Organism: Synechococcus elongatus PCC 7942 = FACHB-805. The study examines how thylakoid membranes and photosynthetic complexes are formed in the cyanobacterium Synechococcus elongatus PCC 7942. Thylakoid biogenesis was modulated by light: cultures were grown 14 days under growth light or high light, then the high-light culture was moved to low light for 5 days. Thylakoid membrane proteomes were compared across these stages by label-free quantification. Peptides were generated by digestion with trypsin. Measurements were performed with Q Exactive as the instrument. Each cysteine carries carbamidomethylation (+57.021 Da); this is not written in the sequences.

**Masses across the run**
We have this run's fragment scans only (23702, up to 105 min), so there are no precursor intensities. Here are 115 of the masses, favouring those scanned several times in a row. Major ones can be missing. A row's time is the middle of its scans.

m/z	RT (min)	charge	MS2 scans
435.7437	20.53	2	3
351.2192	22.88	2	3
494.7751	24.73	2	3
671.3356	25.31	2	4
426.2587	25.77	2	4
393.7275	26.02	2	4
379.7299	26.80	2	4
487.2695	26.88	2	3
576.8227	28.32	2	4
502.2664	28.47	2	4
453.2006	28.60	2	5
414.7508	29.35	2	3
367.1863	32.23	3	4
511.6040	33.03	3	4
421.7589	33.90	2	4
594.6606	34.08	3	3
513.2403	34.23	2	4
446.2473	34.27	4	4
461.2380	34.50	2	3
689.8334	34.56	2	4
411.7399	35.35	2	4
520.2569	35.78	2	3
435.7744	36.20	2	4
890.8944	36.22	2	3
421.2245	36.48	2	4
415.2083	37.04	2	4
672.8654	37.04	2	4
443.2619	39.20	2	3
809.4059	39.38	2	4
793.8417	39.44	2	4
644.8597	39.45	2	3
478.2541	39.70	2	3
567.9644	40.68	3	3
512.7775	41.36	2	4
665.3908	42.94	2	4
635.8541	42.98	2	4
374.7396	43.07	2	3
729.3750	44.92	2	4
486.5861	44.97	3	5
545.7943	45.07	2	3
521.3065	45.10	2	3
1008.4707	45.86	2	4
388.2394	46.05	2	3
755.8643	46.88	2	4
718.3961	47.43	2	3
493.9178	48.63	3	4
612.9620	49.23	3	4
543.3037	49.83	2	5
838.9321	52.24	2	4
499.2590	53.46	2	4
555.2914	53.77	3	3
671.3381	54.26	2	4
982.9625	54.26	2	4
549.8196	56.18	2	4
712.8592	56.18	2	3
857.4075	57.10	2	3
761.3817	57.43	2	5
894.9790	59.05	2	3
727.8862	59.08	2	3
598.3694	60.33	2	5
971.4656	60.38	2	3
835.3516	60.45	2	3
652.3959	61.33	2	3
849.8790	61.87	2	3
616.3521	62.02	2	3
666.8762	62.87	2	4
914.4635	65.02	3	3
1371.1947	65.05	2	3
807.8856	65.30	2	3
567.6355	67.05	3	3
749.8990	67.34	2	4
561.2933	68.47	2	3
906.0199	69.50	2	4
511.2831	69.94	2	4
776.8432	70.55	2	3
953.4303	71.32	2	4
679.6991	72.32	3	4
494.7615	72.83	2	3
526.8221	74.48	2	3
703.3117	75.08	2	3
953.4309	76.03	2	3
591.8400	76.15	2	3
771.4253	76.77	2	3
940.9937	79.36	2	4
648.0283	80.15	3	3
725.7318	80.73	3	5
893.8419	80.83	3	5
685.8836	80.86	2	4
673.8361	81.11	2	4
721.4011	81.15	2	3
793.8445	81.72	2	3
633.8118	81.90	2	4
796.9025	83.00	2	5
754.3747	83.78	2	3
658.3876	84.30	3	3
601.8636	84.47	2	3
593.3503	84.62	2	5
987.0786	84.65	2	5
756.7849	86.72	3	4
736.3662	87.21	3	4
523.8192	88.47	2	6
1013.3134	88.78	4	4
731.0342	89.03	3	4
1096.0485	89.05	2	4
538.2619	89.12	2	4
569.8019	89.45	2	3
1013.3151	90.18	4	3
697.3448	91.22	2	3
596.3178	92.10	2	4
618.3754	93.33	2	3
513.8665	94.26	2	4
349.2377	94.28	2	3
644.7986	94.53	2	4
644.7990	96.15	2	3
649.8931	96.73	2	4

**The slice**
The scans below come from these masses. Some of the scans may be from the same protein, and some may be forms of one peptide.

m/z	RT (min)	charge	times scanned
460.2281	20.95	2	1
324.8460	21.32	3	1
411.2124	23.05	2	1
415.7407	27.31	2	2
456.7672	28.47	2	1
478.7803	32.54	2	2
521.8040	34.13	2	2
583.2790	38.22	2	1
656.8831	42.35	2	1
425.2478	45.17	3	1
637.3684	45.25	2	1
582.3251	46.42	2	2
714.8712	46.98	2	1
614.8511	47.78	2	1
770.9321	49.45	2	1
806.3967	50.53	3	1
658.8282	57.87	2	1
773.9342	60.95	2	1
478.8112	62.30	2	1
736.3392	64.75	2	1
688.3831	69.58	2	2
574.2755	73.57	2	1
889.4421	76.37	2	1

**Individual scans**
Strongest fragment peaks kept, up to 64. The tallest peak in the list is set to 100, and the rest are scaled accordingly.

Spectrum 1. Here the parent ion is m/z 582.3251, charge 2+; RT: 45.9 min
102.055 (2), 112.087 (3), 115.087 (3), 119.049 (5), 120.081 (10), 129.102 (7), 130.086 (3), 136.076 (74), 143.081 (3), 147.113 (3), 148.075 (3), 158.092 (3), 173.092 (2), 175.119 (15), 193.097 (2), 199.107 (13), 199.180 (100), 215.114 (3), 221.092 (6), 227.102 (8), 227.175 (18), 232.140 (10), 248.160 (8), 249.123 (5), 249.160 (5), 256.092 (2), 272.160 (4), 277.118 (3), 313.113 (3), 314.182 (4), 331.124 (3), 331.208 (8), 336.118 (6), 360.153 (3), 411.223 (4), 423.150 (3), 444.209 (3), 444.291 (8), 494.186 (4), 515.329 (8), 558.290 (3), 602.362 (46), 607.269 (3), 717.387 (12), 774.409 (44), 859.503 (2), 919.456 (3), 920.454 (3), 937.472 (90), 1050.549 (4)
Hits:
  LIYGDSALVGR - 0.99
Ion assignments:
175.119  y1
232.140  y2
331.208  y3
444.291  y4
515.329  y5
602.362  y6
717.387  y7
774.409  y8
937.472  y9
1050.549  y10
227.175  b2
158.092  y1-NH3
215.114  y2-NH3
314.182  y3-NH3
919.456  y9-H2O
920.454  y9-NH3
199.180  a2
193.097  internal-YG-CO
221.092  internal-YG
272.160  internal-SAL
331.124  internal-GDSA
336.118  internal-YGD
423.150  internal-YGDS
112.087  immonium R-NH3
136.076  immonium Y

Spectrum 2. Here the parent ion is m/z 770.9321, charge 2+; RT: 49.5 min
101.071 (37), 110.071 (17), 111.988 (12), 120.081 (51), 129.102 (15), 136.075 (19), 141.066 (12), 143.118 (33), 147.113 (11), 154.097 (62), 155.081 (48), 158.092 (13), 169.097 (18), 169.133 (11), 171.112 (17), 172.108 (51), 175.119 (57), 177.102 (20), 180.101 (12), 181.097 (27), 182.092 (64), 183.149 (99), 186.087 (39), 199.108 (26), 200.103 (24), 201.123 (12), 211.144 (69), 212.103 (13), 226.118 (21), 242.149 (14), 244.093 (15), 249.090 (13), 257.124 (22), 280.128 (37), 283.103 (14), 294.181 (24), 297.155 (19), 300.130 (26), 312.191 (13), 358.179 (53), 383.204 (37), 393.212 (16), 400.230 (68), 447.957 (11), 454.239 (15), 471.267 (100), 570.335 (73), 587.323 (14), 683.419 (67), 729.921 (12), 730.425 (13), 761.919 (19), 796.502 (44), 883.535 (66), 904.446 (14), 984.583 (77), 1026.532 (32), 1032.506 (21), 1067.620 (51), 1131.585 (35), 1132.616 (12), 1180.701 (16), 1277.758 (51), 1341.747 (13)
Hits:
  QAPLM(ox)TSLLVAPQR - 0.99
Ion assignments:
175.119  y1
400.230  y3
471.267  y4
570.335  y5
683.419  y6
796.502  y7
883.535  y8
984.583  y9
1341.747  y12
200.103  b2
297.155  b3
158.092  y1-NH3
383.204  y3-NH3
454.239  y4-NH3
1067.620  y10-CH4SO
1180.701  y11-CH4SO
1277.758  y12-CH4SO
182.092  b2-H2O
280.128  b3-NH3
393.212  b4-NH3
101.071  a1
172.108  a2
761.919  precursor-H2O 2+
143.118  internal-VA-CO
169.097  internal-AP
171.112  internal-VA
183.149  internal-PL-CO
201.123  internal-SL
211.144  internal-PL
226.118  internal-PQ
249.090  internal-M(ox)T
358.179  internal-PLM(ox)

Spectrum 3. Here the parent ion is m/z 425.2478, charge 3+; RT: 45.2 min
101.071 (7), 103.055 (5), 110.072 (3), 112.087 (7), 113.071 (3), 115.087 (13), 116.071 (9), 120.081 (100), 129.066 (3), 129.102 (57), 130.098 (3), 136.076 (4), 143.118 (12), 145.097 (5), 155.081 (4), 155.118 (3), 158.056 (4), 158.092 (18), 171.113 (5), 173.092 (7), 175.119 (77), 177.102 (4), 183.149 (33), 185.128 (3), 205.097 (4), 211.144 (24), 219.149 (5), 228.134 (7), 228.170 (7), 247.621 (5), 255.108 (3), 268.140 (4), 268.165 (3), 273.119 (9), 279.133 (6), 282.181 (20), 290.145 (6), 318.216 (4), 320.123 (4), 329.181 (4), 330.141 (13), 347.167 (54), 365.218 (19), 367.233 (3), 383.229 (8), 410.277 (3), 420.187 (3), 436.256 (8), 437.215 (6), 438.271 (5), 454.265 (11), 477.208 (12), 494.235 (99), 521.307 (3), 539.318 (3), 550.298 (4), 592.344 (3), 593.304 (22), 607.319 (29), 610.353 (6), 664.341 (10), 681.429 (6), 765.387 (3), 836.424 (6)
Hits:
  VKPLATAVFGDR - 0.98
Ion assignments:
175.119  y1
290.145  y2
347.167  y3
494.235  y4
247.621  y4 2+
593.304  y5
664.341  y6
765.387  y7
836.424  y8
228.170  b2
681.429  b7
158.092  y1-NH3
273.119  y2-NH3
330.141  y3-NH3
477.208  y4-NH3
211.144  b2-NH3
143.118  internal-AV-CO
145.097  internal-AT-CO
155.081  internal-AT-H2O
171.113  internal-AV
173.092  internal-AT
177.102  internal-FG-CO
185.128  internal-LA
205.097  internal-FG
282.181  internal-PLA
320.123  internal-FGD
383.229  internal-PLAT
410.277  internal-KPLA
454.265  internal-PLATA
112.087  immonium R-NH3
120.081  immonium F

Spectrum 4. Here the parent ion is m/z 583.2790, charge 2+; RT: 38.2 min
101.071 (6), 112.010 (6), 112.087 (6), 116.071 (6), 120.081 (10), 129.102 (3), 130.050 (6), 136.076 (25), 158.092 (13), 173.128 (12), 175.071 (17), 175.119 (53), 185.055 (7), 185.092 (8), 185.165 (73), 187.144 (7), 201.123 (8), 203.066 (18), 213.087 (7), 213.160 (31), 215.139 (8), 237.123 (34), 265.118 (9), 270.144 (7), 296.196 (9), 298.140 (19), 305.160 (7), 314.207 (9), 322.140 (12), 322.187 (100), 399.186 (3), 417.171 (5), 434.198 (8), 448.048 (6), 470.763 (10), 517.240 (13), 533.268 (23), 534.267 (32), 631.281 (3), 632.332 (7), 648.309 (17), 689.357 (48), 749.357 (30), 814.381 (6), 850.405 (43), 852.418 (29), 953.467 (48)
Hits:
  DSLTTNPDFR - 0.99
Ion assignments:
175.119  y1
322.187  y2
534.267  y4
648.309  y5
749.357  y6
850.405  y7
203.066  b2
158.092  y1-NH3
305.160  y2-NH3
517.240  y4-NH3
631.281  y5-NH3
185.055  b2-H2O
298.140  b3-H2O
399.186  b4-H2O
175.071  a2
173.128  internal-SL-CO
185.092  internal-PD-CO
187.144  internal-LT-CO
201.123  internal-SL
213.087  internal-PD
215.139  internal-LT
112.087  immonium R-NH3
120.081  immonium F

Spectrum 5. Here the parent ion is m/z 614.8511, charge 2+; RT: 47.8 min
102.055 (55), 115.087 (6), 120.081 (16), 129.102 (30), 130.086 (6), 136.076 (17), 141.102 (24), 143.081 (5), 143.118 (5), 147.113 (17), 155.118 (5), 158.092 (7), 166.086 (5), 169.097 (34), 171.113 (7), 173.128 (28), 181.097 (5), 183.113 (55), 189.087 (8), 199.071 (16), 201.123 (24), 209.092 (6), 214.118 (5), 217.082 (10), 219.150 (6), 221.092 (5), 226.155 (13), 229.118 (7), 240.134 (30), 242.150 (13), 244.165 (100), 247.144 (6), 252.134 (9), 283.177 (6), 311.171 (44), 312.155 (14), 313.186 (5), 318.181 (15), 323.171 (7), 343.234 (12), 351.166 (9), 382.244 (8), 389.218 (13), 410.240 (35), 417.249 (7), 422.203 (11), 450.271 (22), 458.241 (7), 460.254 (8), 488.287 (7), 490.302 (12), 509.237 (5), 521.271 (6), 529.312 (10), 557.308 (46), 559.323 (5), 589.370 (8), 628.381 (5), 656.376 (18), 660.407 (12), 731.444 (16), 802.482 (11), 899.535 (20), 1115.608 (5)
Hits:
  ISEPAAAVFVPK - 0.99
Ion assignments:
147.113  y1
244.165  y2
343.234  y3
490.302  y4
589.370  y5
660.407  y6
731.444  y7
802.482  y8
899.535  y9
450.271  y9 2+
1115.608  y11
201.123  b2
129.102  y1-H2O
130.086  y1-NH3
226.155  y2-H2O
183.113  b2-H2O
312.155  b3-H2O
173.128  a2
214.118  internal-AAA
240.134  internal-PAA
242.150  internal-AAV
311.171  internal-PAAA
313.186  internal-AAAV
318.181  internal-AVF
389.218  internal-AAVF
410.240  internal-PAAAV
417.249  internal-AVFV
557.308  internal-PAAAVF
102.055  immonium E
120.081  immonium F

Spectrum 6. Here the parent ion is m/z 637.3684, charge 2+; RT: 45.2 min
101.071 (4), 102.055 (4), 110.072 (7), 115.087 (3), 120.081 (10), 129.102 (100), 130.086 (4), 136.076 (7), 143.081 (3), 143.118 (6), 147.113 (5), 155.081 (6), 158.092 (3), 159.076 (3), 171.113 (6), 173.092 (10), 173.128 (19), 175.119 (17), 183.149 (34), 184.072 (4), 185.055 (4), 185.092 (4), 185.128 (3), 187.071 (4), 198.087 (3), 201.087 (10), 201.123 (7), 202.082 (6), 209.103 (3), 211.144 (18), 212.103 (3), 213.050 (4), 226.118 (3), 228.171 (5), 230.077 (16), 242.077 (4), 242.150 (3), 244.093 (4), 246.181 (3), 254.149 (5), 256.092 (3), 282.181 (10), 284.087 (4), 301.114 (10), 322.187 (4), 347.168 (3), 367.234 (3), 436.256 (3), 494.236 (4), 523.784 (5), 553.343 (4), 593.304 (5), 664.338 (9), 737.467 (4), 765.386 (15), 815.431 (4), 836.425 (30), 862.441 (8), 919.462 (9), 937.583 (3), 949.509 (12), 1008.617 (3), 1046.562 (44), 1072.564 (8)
Same neutral mass as scan 3, at another charge and at about the same time. Shared peaks include that scan's b2, y1, y3, y4, y5, y6, y7 and y8.
Hits:
  VKPLATAVFGDR - 0.99
Ion assignments:
175.119  y1
347.168  y3
494.236  y4
593.304  y5
664.338  y6
765.386  y7
836.425  y8
949.509  y9
1046.562  y10
523.784  y10 2+
228.171  b2
158.092  y1-NH3
211.144  b2-NH3
282.181  internal-PLA
120.081  immonium F

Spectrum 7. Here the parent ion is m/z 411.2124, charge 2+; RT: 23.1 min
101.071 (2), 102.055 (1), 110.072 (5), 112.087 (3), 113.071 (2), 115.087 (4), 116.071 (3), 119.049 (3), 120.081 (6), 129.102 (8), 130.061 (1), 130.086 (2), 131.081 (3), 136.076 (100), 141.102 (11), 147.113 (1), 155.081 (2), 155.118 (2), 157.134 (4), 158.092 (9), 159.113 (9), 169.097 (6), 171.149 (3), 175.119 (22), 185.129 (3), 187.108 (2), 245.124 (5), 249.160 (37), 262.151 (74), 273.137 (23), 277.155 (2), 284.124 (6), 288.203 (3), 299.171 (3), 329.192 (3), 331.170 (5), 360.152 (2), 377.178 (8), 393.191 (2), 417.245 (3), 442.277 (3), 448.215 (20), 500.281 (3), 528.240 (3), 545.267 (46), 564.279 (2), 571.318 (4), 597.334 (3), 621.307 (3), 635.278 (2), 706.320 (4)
Hits:
  YLPADSR - 0.90
Ion assignments:
175.119  y1
262.151  y2
377.178  y3
448.215  y4
545.267  y5
273.137  y5 2+
277.155  b2
158.092  y1-NH3
245.124  y2-NH3
360.152  y3-NH3
528.240  y5-NH3
249.160  a2
141.102  internal-PA-CO
169.097  internal-PA
284.124  internal-PAD
112.087  immonium R-NH3
136.076  immonium Y

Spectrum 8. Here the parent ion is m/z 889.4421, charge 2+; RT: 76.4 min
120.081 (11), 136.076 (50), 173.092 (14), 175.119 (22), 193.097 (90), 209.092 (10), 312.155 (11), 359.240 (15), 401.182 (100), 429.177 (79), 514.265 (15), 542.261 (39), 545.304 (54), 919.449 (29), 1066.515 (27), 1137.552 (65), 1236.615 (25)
Hits:
  (pyro)-QPGYLVAFSTADGELAR - 0.99
Ion assignments:
175.119  y1
359.240  y3
545.304  y5
919.449  y9
1066.515  y10
1137.552  y11
1236.615  y12
209.092  b2
429.177  b4
542.261  b5
401.182  a4
514.265  a5
173.092  internal-TA
120.081  immonium F
136.076  immonium Y

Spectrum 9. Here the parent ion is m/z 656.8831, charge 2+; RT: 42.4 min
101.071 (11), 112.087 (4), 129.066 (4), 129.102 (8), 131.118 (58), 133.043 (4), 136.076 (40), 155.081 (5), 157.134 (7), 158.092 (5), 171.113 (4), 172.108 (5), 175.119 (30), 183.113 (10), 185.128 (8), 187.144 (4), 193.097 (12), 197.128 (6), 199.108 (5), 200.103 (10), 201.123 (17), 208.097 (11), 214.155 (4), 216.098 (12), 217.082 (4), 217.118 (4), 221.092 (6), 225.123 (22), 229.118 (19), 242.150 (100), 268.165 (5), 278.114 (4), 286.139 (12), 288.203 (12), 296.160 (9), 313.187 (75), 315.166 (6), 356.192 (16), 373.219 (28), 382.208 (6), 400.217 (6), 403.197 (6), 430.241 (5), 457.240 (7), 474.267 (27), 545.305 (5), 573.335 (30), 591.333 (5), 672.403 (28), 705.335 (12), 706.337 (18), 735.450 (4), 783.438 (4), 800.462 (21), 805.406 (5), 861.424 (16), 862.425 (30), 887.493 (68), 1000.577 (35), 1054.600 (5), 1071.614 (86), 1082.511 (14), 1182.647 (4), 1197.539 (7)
Hits:
  LQALSQVVTPTR - 0.99
Ion assignments:
175.119  y1
373.219  y3
474.267  y4
573.335  y5
672.403  y6
800.462  y7
887.493  y8
1000.577  y9
1071.614  y10
242.150  b2
313.187  b3
158.092  y1-NH3
356.192  y3-NH3
457.240  y4-NH3
783.438  y7-NH3
1182.647  y11-NH3
591.333  y11-H2O 2+
225.123  b2-NH3
296.160  b3-NH3
214.155  a2
157.134  internal-AL-CO
171.113  internal-TP-CO
172.108  internal-QA-CO
183.113  internal-LS-H2O
185.128  internal-AL
199.108  internal-TP
200.103  internal-QA
201.123  internal-LS
216.098  internal-SQ
315.166  internal-SQV
400.217  internal-QALS
101.071  immonium Q
112.087  immonium R-NH3
Probably co-isolated: LDGYGVCQELR, charge 2, m/z 655.31; its peaks: b2 229.118, b3 286.139, y2 288.203, y4 545.305, y5 705.335, y7 861.424

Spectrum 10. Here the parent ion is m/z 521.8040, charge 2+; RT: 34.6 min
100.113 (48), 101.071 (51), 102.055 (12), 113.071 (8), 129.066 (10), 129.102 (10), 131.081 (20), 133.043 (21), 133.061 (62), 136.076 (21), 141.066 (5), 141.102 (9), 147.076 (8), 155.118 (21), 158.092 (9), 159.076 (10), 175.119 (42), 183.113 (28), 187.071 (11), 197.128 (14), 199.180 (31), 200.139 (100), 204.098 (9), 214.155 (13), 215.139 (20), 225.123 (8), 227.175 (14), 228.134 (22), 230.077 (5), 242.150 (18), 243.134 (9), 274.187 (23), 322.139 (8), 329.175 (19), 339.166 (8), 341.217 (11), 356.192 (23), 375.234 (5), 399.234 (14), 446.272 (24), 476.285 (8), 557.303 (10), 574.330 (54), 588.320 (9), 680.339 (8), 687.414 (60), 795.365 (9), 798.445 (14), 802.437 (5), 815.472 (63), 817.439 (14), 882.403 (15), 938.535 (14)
Hits:
  NLQIQATVR - 0.99
Ion assignments:
175.119  y1
274.187  y2
375.234  y3
446.272  y4
574.330  y5
687.414  y6
815.472  y7
228.134  b2
356.192  b3
158.092  y1-NH3
557.303  y5-NH3
798.445  y7-NH3
399.234  y7-H2O 2+
339.166  b3-NH3
200.139  a2
214.155  internal-LQ-CO
242.150  internal-LQ
101.071  immonium Q

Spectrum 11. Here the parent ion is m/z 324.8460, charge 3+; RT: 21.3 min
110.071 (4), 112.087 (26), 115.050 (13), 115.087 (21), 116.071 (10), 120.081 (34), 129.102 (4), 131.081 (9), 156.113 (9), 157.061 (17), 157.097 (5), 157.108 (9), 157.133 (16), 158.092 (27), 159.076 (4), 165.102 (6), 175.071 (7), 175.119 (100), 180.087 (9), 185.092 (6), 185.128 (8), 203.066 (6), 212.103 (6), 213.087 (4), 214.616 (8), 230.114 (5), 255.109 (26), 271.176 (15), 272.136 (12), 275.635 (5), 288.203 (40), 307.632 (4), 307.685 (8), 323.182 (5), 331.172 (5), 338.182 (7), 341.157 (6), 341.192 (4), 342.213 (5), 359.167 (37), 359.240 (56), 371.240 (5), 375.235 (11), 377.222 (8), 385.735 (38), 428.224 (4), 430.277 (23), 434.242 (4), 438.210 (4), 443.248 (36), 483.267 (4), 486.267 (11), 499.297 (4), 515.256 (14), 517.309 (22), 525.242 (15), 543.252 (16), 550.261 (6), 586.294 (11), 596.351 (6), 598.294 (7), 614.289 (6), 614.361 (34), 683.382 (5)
Hits:
  SDRPSAALR - 0.99
Ion assignments:
175.119  y1
288.203  y2
359.240  y3
430.277  y4
517.309  y5
614.361  y6
307.685  y6 2+
385.735  y7 2+
443.248  y8 2+
203.066  b2
359.167  b3
180.087  b3 2+
543.252  b5
614.289  b6
157.108  y1-H2O
158.092  y1-NH3
271.176  y2-NH3
342.213  y3-NH3
499.297  y5-H2O
596.351  y6-H2O
377.222  y7-NH3 2+
434.242  y8-H2O 2+
341.157  b3-H2O
438.210  b4-H2O
525.242  b5-H2O
175.071  a2
331.172  a3
515.256  a5
586.294  a6
131.081  internal-SA-CO
157.097  internal-PS-CO
157.133  internal-AL-CO
159.076  internal-SA
185.092  internal-PS
185.128  internal-AL
212.103  internal-SAA-H2O
230.114  internal-SAA
272.136  internal-DR
323.182  internal-RPS-H2O
341.192  internal-RPS
112.087  immonium R-NH3

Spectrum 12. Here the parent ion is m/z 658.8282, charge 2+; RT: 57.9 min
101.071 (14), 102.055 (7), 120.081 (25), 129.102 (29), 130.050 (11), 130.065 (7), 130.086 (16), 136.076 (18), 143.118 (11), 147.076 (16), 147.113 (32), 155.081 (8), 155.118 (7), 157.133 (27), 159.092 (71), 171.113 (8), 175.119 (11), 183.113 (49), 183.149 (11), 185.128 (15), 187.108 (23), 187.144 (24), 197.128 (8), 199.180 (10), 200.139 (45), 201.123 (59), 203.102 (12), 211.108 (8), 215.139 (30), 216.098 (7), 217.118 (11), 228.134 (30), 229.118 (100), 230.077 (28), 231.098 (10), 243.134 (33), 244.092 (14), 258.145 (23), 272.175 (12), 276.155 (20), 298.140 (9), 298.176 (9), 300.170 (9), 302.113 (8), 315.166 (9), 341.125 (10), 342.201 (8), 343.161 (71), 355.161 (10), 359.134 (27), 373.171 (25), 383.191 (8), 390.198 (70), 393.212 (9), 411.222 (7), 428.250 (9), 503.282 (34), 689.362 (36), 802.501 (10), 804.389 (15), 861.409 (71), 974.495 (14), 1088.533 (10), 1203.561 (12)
Hits:
  LDNLGDWLNEK - 0.99
Ion assignments:
147.113  y1
276.155  y2
390.198  y3
503.282  y4
689.362  y5
804.389  y6
861.409  y7
974.495  y8
1088.533  y9
1203.561  y10
229.118  b2
343.161  b3
129.102  y1-H2O
130.086  y1-NH3
258.145  y2-H2O
373.171  y3-NH3
211.108  b2-H2O
201.123  a2
315.166  a3
143.118  internal-LG-CO
171.113  internal-LG
200.139  internal-NL-CO
216.098  internal-NE-CO
228.134  internal-NL
230.077  internal-DN
244.092  internal-NE
272.175  internal-WL-CO
300.170  internal-WL
302.113  internal-DW
359.134  internal-GDW
102.055  immonium E
159.092  immonium W

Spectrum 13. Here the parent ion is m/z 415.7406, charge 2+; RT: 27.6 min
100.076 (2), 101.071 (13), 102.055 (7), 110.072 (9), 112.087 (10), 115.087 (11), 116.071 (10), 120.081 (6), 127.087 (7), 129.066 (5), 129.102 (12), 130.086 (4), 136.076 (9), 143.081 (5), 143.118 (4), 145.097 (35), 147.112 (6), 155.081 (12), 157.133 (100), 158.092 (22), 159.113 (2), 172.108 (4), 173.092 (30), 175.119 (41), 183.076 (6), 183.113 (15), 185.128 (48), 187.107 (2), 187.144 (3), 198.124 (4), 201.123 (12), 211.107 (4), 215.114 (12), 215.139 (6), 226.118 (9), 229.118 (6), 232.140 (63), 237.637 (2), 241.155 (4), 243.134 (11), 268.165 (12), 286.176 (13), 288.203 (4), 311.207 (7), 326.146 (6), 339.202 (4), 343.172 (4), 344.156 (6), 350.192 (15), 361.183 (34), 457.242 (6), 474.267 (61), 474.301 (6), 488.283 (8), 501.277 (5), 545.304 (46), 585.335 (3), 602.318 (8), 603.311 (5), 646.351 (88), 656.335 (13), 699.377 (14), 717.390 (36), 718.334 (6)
Hits:
  LATALEGR - 0.99
Ion assignments:
175.119  y1
232.140  y2
361.183  y3
474.267  y4
237.637  y4 2+
545.304  y5
646.351  y6
717.390  y7
185.128  b2
286.176  b3
158.092  y1-NH3
215.114  y2-NH3
343.172  y3-H2O
344.156  y3-NH3
457.242  y4-NH3
699.377  y7-H2O
350.192  y7-H2O 2+
268.165  b3-H2O
339.202  b4-H2O
157.133  a2
145.097  internal-AT-CO
155.081  internal-AT-H2O
173.092  internal-AT
215.139  internal-LE-CO
243.134  internal-LE
102.055  immonium E
112.087  immonium R-NH3

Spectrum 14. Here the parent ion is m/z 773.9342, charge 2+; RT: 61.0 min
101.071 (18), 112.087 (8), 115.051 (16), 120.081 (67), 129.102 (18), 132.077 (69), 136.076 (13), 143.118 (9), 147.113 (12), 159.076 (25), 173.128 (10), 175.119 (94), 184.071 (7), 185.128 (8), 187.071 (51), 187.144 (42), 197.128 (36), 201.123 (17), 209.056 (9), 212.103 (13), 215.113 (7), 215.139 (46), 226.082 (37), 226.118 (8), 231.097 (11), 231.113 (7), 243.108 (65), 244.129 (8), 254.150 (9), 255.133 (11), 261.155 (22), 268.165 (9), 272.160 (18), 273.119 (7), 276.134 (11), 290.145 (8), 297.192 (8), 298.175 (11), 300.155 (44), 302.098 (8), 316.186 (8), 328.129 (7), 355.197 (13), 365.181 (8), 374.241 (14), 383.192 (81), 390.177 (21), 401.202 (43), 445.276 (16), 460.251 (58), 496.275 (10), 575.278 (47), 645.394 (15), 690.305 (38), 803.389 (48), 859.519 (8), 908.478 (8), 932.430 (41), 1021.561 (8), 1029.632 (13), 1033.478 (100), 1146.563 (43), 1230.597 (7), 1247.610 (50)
Hits:
  NQFQGLTLSLALNK - 0.99
Ion assignments:
147.113  y1
261.155  y2
374.241  y3
445.276  y4
645.394  y6
859.519  y8
1029.632  y10
243.108  b2
390.177  b3
129.102  y1-H2O
244.129  y2-NH3
226.082  b2-NH3
215.113  a2
101.071  immonium Q
120.081  immonium F
Probably co-isolated: DAITLTEIDDAVDR, charge 2, m/z 773.88; its peaks: y1 175.119, b2 187.071, y2 290.145, b3 300.155, b4 401.202, y4 460.251, y5 575.278, y6 690.305, y7 803.389, y8 932.430, y9 1033.478, y10 1146.563, y11 1247.610

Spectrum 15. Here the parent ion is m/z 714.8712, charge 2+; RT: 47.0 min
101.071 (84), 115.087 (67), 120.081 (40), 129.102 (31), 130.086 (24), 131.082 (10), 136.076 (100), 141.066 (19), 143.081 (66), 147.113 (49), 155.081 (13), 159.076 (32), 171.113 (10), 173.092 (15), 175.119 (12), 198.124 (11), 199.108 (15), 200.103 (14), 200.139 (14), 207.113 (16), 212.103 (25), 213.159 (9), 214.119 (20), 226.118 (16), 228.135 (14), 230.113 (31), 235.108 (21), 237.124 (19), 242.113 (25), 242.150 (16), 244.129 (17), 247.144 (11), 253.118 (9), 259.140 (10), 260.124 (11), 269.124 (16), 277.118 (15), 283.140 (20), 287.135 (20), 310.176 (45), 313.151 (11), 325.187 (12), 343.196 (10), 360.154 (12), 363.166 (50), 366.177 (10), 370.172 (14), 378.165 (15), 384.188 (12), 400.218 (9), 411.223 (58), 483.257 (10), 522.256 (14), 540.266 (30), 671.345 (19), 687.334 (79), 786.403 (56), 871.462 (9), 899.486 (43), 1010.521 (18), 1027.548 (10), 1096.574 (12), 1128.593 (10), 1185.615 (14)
Hits:
  AATGTQLVFETYK - 0.99
Ion assignments:
147.113  y1
310.176  y2
411.223  y3
540.266  y4
687.334  y5
786.403  y6
899.486  y7
1027.548  y8
1128.593  y9
1185.615  y10
143.081  b2
244.129  b3
129.102  y1-H2O
130.086  y1-NH3
522.256  y4-H2O
1010.521  y8-NH3
226.118  b3-H2O
283.140  b4-H2O
384.188  b5-H2O
871.462  b9-H2O
115.087  a2
131.082  internal-TG-CO
141.066  internal-TG-H2O
155.081  internal-AT-H2O
159.076  internal-TG
173.092  internal-AT
212.103  internal-TQ-H2O
213.159  internal-LV
230.113  internal-TQ
242.113  internal-TGT-H2O
242.150  internal-QL
247.144  internal-VF
260.124  internal-TGT
269.124  internal-GTQ-H2O
277.118  internal-FE
287.135  internal-GTQ
325.187  internal-TQL-H2O
343.196  internal-TQL
360.154  internal-FET-H2O
378.165  internal-FET
400.218  internal-GTQL
101.071  immonium Q
120.081  immonium F
136.076  immonium Y

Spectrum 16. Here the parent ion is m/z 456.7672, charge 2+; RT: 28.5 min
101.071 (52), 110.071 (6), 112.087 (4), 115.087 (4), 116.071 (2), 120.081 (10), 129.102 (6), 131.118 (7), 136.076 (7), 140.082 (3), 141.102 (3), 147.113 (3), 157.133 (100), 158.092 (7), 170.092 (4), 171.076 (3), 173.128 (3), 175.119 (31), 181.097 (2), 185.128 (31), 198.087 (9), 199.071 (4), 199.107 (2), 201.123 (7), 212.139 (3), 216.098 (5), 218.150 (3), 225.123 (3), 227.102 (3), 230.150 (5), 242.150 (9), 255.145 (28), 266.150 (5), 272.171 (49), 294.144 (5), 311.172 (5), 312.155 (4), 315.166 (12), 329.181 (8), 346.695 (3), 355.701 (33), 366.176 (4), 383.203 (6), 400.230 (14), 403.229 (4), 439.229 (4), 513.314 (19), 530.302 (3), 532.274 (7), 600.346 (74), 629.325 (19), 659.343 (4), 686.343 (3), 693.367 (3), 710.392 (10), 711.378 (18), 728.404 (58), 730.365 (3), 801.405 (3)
Hits:
  ALQSLQPR - 0.99
Ion assignments:
175.119  y1
272.171  y2
400.230  y3
513.314  y4
600.346  y5
728.404  y6
185.128  b2
158.092  y1-NH3
255.145  y2-NH3
383.203  y3-NH3
710.392  y6-H2O
711.378  y6-NH3
355.701  y6-H2O 2+
157.133  a2
173.128  internal-SL-CO
198.087  internal-QS-H2O
201.123  internal-SL
216.098  internal-QS
242.150  internal-LQ
311.172  internal-LQS-H2O
329.181  internal-LQS
101.071  immonium Q
112.087  immonium R-NH3
Probably co-isolated: LATPEVER, charge 2, m/z 457.75; its peaks: y3 403.229, y4 532.274, y5 629.325, y7 801.405

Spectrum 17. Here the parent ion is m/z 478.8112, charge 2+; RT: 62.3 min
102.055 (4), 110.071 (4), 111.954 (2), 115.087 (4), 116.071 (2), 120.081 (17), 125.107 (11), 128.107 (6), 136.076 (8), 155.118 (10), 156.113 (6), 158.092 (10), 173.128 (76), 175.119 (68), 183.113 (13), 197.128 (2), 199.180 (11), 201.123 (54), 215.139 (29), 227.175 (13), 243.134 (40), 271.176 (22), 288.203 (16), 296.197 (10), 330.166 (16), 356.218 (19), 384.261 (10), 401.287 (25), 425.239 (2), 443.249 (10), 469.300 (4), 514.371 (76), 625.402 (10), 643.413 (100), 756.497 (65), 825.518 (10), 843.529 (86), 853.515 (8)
Hits:
  LSIELLLR - 0.99
Ion assignments:
175.119  y1
288.203  y2
401.287  y3
514.371  y4
643.413  y5
756.497  y6
843.529  y7
201.123  b2
443.249  b4
158.092  y1-NH3
271.176  y2-NH3
384.261  y3-NH3
625.402  y5-H2O
825.518  y7-H2O
183.113  b2-H2O
296.197  b3-H2O
425.239  b4-H2O
173.128  a2
199.180  internal-LL-CO
215.139  internal-IE-CO
227.175  internal-LL
243.134  internal-IE
330.166  internal-SIE
356.218  internal-IEL
469.300  internal-IELL
102.055  immonium E

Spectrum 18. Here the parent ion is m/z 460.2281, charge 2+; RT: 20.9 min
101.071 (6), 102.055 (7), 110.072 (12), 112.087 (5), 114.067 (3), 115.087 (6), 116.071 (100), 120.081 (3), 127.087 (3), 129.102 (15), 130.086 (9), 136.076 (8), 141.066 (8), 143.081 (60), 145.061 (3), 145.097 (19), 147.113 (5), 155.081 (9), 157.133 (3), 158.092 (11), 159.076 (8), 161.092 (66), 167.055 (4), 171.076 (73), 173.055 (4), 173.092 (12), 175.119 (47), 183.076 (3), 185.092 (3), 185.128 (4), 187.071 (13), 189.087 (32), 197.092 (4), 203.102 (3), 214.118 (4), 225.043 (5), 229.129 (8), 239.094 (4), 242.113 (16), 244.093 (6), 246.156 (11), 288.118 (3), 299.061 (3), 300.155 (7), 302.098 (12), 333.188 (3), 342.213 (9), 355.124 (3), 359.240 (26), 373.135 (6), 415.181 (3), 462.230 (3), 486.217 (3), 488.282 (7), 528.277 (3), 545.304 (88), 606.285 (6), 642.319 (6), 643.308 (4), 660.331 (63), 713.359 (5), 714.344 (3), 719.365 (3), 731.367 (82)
Relative to scan 8, this peptide measures about 858.43 Da lighter. The peaks in common include scan 8's y1, y3 and y5.
Hits:
  STADGELAR - 0.99
Ion assignments:
175.119  y1
246.156  y2
359.240  y3
488.282  y4
545.304  y5
660.331  y6
731.367  y7
189.087  b2
158.092  y1-NH3
229.129  y2-NH3
342.213  y3-NH3
528.277  y5-NH3
642.319  y6-H2O
643.308  y6-NH3
713.359  y7-H2O
714.344  y7-NH3
171.076  b2-H2O
242.113  b3-H2O
161.092  a2
145.061  internal-DG-CO
145.097  internal-TA-CO
155.081  internal-TA-H2O
157.133  internal-LA-CO
159.076  internal-AD-CO
173.055  internal-DG
173.092  internal-TA
185.128  internal-LA
187.071  internal-AD
244.093  internal-ADG
288.118  internal-TAD
300.155  internal-GEL
302.098  internal-DGE
373.135  internal-ADGE
415.181  internal-DGEL
102.055  immonium E
112.087  immonium R-NH3

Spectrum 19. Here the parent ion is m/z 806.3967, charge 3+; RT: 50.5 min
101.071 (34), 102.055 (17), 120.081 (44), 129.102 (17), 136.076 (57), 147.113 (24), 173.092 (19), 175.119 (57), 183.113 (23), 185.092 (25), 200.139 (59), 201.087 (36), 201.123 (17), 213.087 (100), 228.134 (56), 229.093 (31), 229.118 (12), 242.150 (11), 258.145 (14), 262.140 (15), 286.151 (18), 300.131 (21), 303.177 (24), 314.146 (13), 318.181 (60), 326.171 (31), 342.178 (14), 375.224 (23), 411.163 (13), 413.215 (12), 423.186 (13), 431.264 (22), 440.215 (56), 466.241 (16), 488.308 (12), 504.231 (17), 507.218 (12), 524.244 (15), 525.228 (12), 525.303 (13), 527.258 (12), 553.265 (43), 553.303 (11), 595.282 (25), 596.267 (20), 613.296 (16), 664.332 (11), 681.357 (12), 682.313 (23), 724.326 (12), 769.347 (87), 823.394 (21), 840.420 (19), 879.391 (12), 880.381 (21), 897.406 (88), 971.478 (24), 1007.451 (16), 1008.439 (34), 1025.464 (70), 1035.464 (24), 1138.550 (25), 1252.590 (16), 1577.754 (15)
Hits:
  EAINNAQVPDLNLQQSESYQR - 0.99
Ion assignments:
175.119  y1
303.177  y2
466.241  y3
682.313  y5
769.347  y6
897.406  y7
1025.464  y8
1138.550  y9
1252.590  y10
1577.754  y13
201.087  b2
613.296  b6
840.420  b8
286.151  y2-NH3
879.391  y7-H2O
880.381  y7-NH3
1007.451  y8-H2O
1008.439  y8-NH3
504.231  y8-H2O 2+
524.244  b5-H2O
525.228  b5-NH3
595.282  b6-H2O
596.267  b6-NH3
724.326  b7-NH3
823.394  b8-NH3
1035.464  b10-NH3
102.055  a1
173.092  a2
185.092  internal-PD-CO
200.139  internal-IN-CO
201.123  internal-DL-CO
213.087  internal-PD
228.134  internal-IN
229.093  internal-NN
229.118  internal-DL
242.150  internal-LQ
300.131  internal-NNA
314.146  internal-NAQ
326.171  internal-PDL
342.178  internal-INN
413.215  internal-AINN
440.215  internal-QVPD
681.357  internal-PDLNLQ
101.071  immonium Q
136.076  immonium Y

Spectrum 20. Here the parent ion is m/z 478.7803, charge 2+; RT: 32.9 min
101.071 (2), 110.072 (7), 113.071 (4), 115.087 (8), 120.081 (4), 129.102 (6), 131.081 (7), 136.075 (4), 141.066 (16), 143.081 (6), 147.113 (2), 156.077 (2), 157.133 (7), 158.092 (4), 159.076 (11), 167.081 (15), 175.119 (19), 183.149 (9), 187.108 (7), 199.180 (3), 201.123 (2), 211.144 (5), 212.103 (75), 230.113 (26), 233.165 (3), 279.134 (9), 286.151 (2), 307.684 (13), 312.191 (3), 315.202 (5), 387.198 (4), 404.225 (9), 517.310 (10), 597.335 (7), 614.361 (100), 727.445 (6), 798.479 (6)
Hits:
  ASALPLTQR - 0.99
Ion assignments:
175.119  y1
404.225  y3
517.310  y4
614.361  y5
307.684  y5 2+
727.445  y6
798.479  y7
159.076  b2
230.113  b3
158.092  y1-NH3
286.151  y2-NH3
387.198  y3-NH3
597.335  y5-NH3
141.066  b2-H2O
212.103  b3-H2O
131.081  a2
183.149  internal-LP-CO
211.144  internal-LP
312.191  internal-PLT
101.071  immonium Q

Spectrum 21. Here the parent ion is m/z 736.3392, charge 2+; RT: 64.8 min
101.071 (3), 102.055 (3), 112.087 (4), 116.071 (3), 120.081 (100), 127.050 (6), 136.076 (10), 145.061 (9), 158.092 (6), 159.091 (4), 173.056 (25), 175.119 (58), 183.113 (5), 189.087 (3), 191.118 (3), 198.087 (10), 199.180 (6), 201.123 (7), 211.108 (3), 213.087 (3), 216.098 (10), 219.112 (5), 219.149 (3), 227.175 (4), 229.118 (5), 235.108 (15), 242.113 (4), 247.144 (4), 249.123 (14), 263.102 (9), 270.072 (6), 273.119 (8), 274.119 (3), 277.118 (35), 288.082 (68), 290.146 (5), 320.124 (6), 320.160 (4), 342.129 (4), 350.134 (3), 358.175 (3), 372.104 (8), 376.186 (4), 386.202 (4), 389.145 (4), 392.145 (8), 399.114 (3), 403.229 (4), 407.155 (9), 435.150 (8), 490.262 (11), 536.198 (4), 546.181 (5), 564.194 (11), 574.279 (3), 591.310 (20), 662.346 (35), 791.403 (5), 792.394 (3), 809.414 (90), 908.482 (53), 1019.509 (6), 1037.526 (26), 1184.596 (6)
Hits:
  DGDFEVFATSLDR - 0.99
Ion assignments:
175.119  y1
290.146  y2
403.229  y3
490.262  y4
591.310  y5
662.346  y6
809.414  y7
908.482  y8
1037.526  y9
1184.596  y10
173.056  b2
288.082  b3
435.150  b4
564.194  b5
158.092  y1-NH3
273.119  y2-NH3
386.202  y3-NH3
574.279  y5-NH3
791.403  y7-H2O
792.394  y7-NH3
1019.509  y9-H2O
270.072  b3-H2O
546.181  b5-H2O
145.061  a2
407.155  a4
536.198  a5
183.113  internal-SL-H2O
189.087  internal-TS
191.118  internal-FA-CO
201.123  internal-SL
211.108  internal-EV-H2O
219.112  internal-FA
219.149  internal-VF-CO
229.118  internal-EV
235.108  internal-DF-CO
247.144  internal-VF
249.123  internal-FE-CO
263.102  internal-DF
277.118  internal-FE
320.124  internal-GDF
320.160  internal-FAT
358.175  internal-FEV-H2O
376.186  internal-FEV
392.145  internal-DFE
102.055  immonium E
112.087  immonium R-NH3
120.081  immonium F

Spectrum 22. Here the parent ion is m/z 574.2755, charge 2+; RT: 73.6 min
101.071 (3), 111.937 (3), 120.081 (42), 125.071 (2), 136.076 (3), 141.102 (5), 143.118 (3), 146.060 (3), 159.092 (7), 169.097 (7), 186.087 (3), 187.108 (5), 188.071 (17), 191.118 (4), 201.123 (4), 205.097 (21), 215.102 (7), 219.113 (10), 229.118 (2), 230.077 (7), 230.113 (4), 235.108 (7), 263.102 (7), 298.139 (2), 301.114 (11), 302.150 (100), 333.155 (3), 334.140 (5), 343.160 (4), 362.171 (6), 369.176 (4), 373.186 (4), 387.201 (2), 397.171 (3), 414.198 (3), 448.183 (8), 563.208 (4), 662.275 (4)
Hits:
  VDFANDIAPW - 0.99
Ion assignments:
205.097  y1
302.150  y2
373.186  y3
215.102  b2
362.171  b3
662.275  b6
187.108  a2
141.102  internal-AP-CO
169.097  internal-AP
186.087  internal-AN
191.118  internal-FA-CO
201.123  internal-DI-CO
219.113  internal-FA
229.118  internal-DI
230.077  internal-ND
235.108  internal-DF-CO
263.102  internal-DF
301.114  internal-AND
333.155  internal-FAN
334.140  internal-DFA
343.160  internal-NDI
414.198  internal-ANDI
448.183  internal-DFAN
120.081  immonium F
159.092  immonium W

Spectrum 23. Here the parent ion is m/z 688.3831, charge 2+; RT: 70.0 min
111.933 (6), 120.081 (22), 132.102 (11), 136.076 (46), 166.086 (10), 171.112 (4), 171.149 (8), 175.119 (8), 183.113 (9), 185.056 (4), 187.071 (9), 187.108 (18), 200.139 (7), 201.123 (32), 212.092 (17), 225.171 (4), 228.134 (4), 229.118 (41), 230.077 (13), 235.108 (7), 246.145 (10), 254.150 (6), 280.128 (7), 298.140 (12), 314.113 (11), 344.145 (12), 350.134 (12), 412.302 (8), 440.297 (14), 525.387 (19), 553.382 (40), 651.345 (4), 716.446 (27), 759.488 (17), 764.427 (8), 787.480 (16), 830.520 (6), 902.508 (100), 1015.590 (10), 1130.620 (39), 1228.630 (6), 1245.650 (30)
Hits:
  RLGLLYADLDNL - 0.99
Ion assignments:
132.102  y1
246.145  y2
440.297  b4
553.382  b5
716.446  b6
787.480  b7
902.508  b8
1015.590  b9
1130.620  b10
228.134  y2-H2O
229.118  y2-NH3
344.145  y3-NH3
412.302  a4
525.387  a5
759.488  a7
171.112  internal-LG
187.071  internal-AD
230.077  internal-DN
235.108  internal-YA
350.134  internal-YAD
136.076  immonium Y

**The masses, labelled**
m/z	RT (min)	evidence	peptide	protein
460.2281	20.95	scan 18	STADGELAR	DUF3352 domain-containing protein (Q31QM3)
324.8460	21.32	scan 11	SDRPSAALR	DUF3352 domain-containing protein (Q31QM3)
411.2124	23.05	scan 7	YLPADSR	DUF3352 domain-containing protein (Q31QM3)
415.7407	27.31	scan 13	LATALEGR	DUF3352 domain-containing protein (Q31QM3)
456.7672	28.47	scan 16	ALQSLQPR	DUF3352 domain-containing protein (Q31QM3)
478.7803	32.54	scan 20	ASALPLTQR	DUF3352 domain-containing protein (Q31QM3)
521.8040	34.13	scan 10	NLQIQATVR	DUF3352 domain-containing protein (Q31QM3)
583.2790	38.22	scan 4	DSLTTNPDFR	DUF3352 domain-containing protein (Q31QM3)
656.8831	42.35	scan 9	LQALSQVVTPTR	DUF3352 domain-containing protein (Q31QM3)
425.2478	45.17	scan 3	VKPLATAVFGDR	DUF3352 domain-containing protein (Q31QM3)
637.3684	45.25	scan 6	VKPLATAVFGDR	DUF3352 domain-containing protein (Q31QM3)
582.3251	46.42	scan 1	LIYGDSALVGR	DUF3352 domain-containing protein (Q31QM3)
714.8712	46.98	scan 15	AATGTQLVFETYK	DUF3352 domain-containing protein (Q31QM3)
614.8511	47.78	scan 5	ISEPAAAVFVPK	DUF3352 domain-containing protein (Q31QM3)
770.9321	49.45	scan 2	QAPLM(ox)TSLLVAPQR	DUF3352 domain-containing protein (Q31QM3)
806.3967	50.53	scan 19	EAINNAQVPDLNLQQSESYQR	DUF3352 domain-containing protein (Q31QM3)
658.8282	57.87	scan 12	LDNLGDWLNEK	DUF3352 domain-containing protein (Q31QM3)
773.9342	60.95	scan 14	NQFQGLTLSLALNK	DUF3352 domain-containing protein (Q31QM3)
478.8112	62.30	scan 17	LSIELLLR	DUF3352 domain-containing protein (Q31QM3)
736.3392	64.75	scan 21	DGDFEVFATSLDR	DUF3352 domain-containing protein (Q31QM3)
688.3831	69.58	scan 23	RLGLLYADLDNL	DUF3352 domain-containing protein (Q31QM3)
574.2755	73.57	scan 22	VDFANDIAPW	DUF3352 domain-containing protein (Q31QM3)
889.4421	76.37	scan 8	(pyro)-QPGYLVAFSTADGELAR	DUF3352 domain-containing protein (Q31QM3)

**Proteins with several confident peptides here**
- Scans 1, 2, 3, 4, 5, 6, 7, 8, 9, 10, 11, 12, 13, 14, 15, 16, 17, 18, 19, 20, 21, 22 and 23: 22 peptides of DUF3352 domain-containing protein (Synpcc7942_0614, Q31QM3). These scans cover residues 42-79, 101-110, 133-149, 160-172, 176-186, 188-199, 212-259, 272-285, 308-323, 441-449, 455-485, 505-513 and 551-558 of its 559 residues.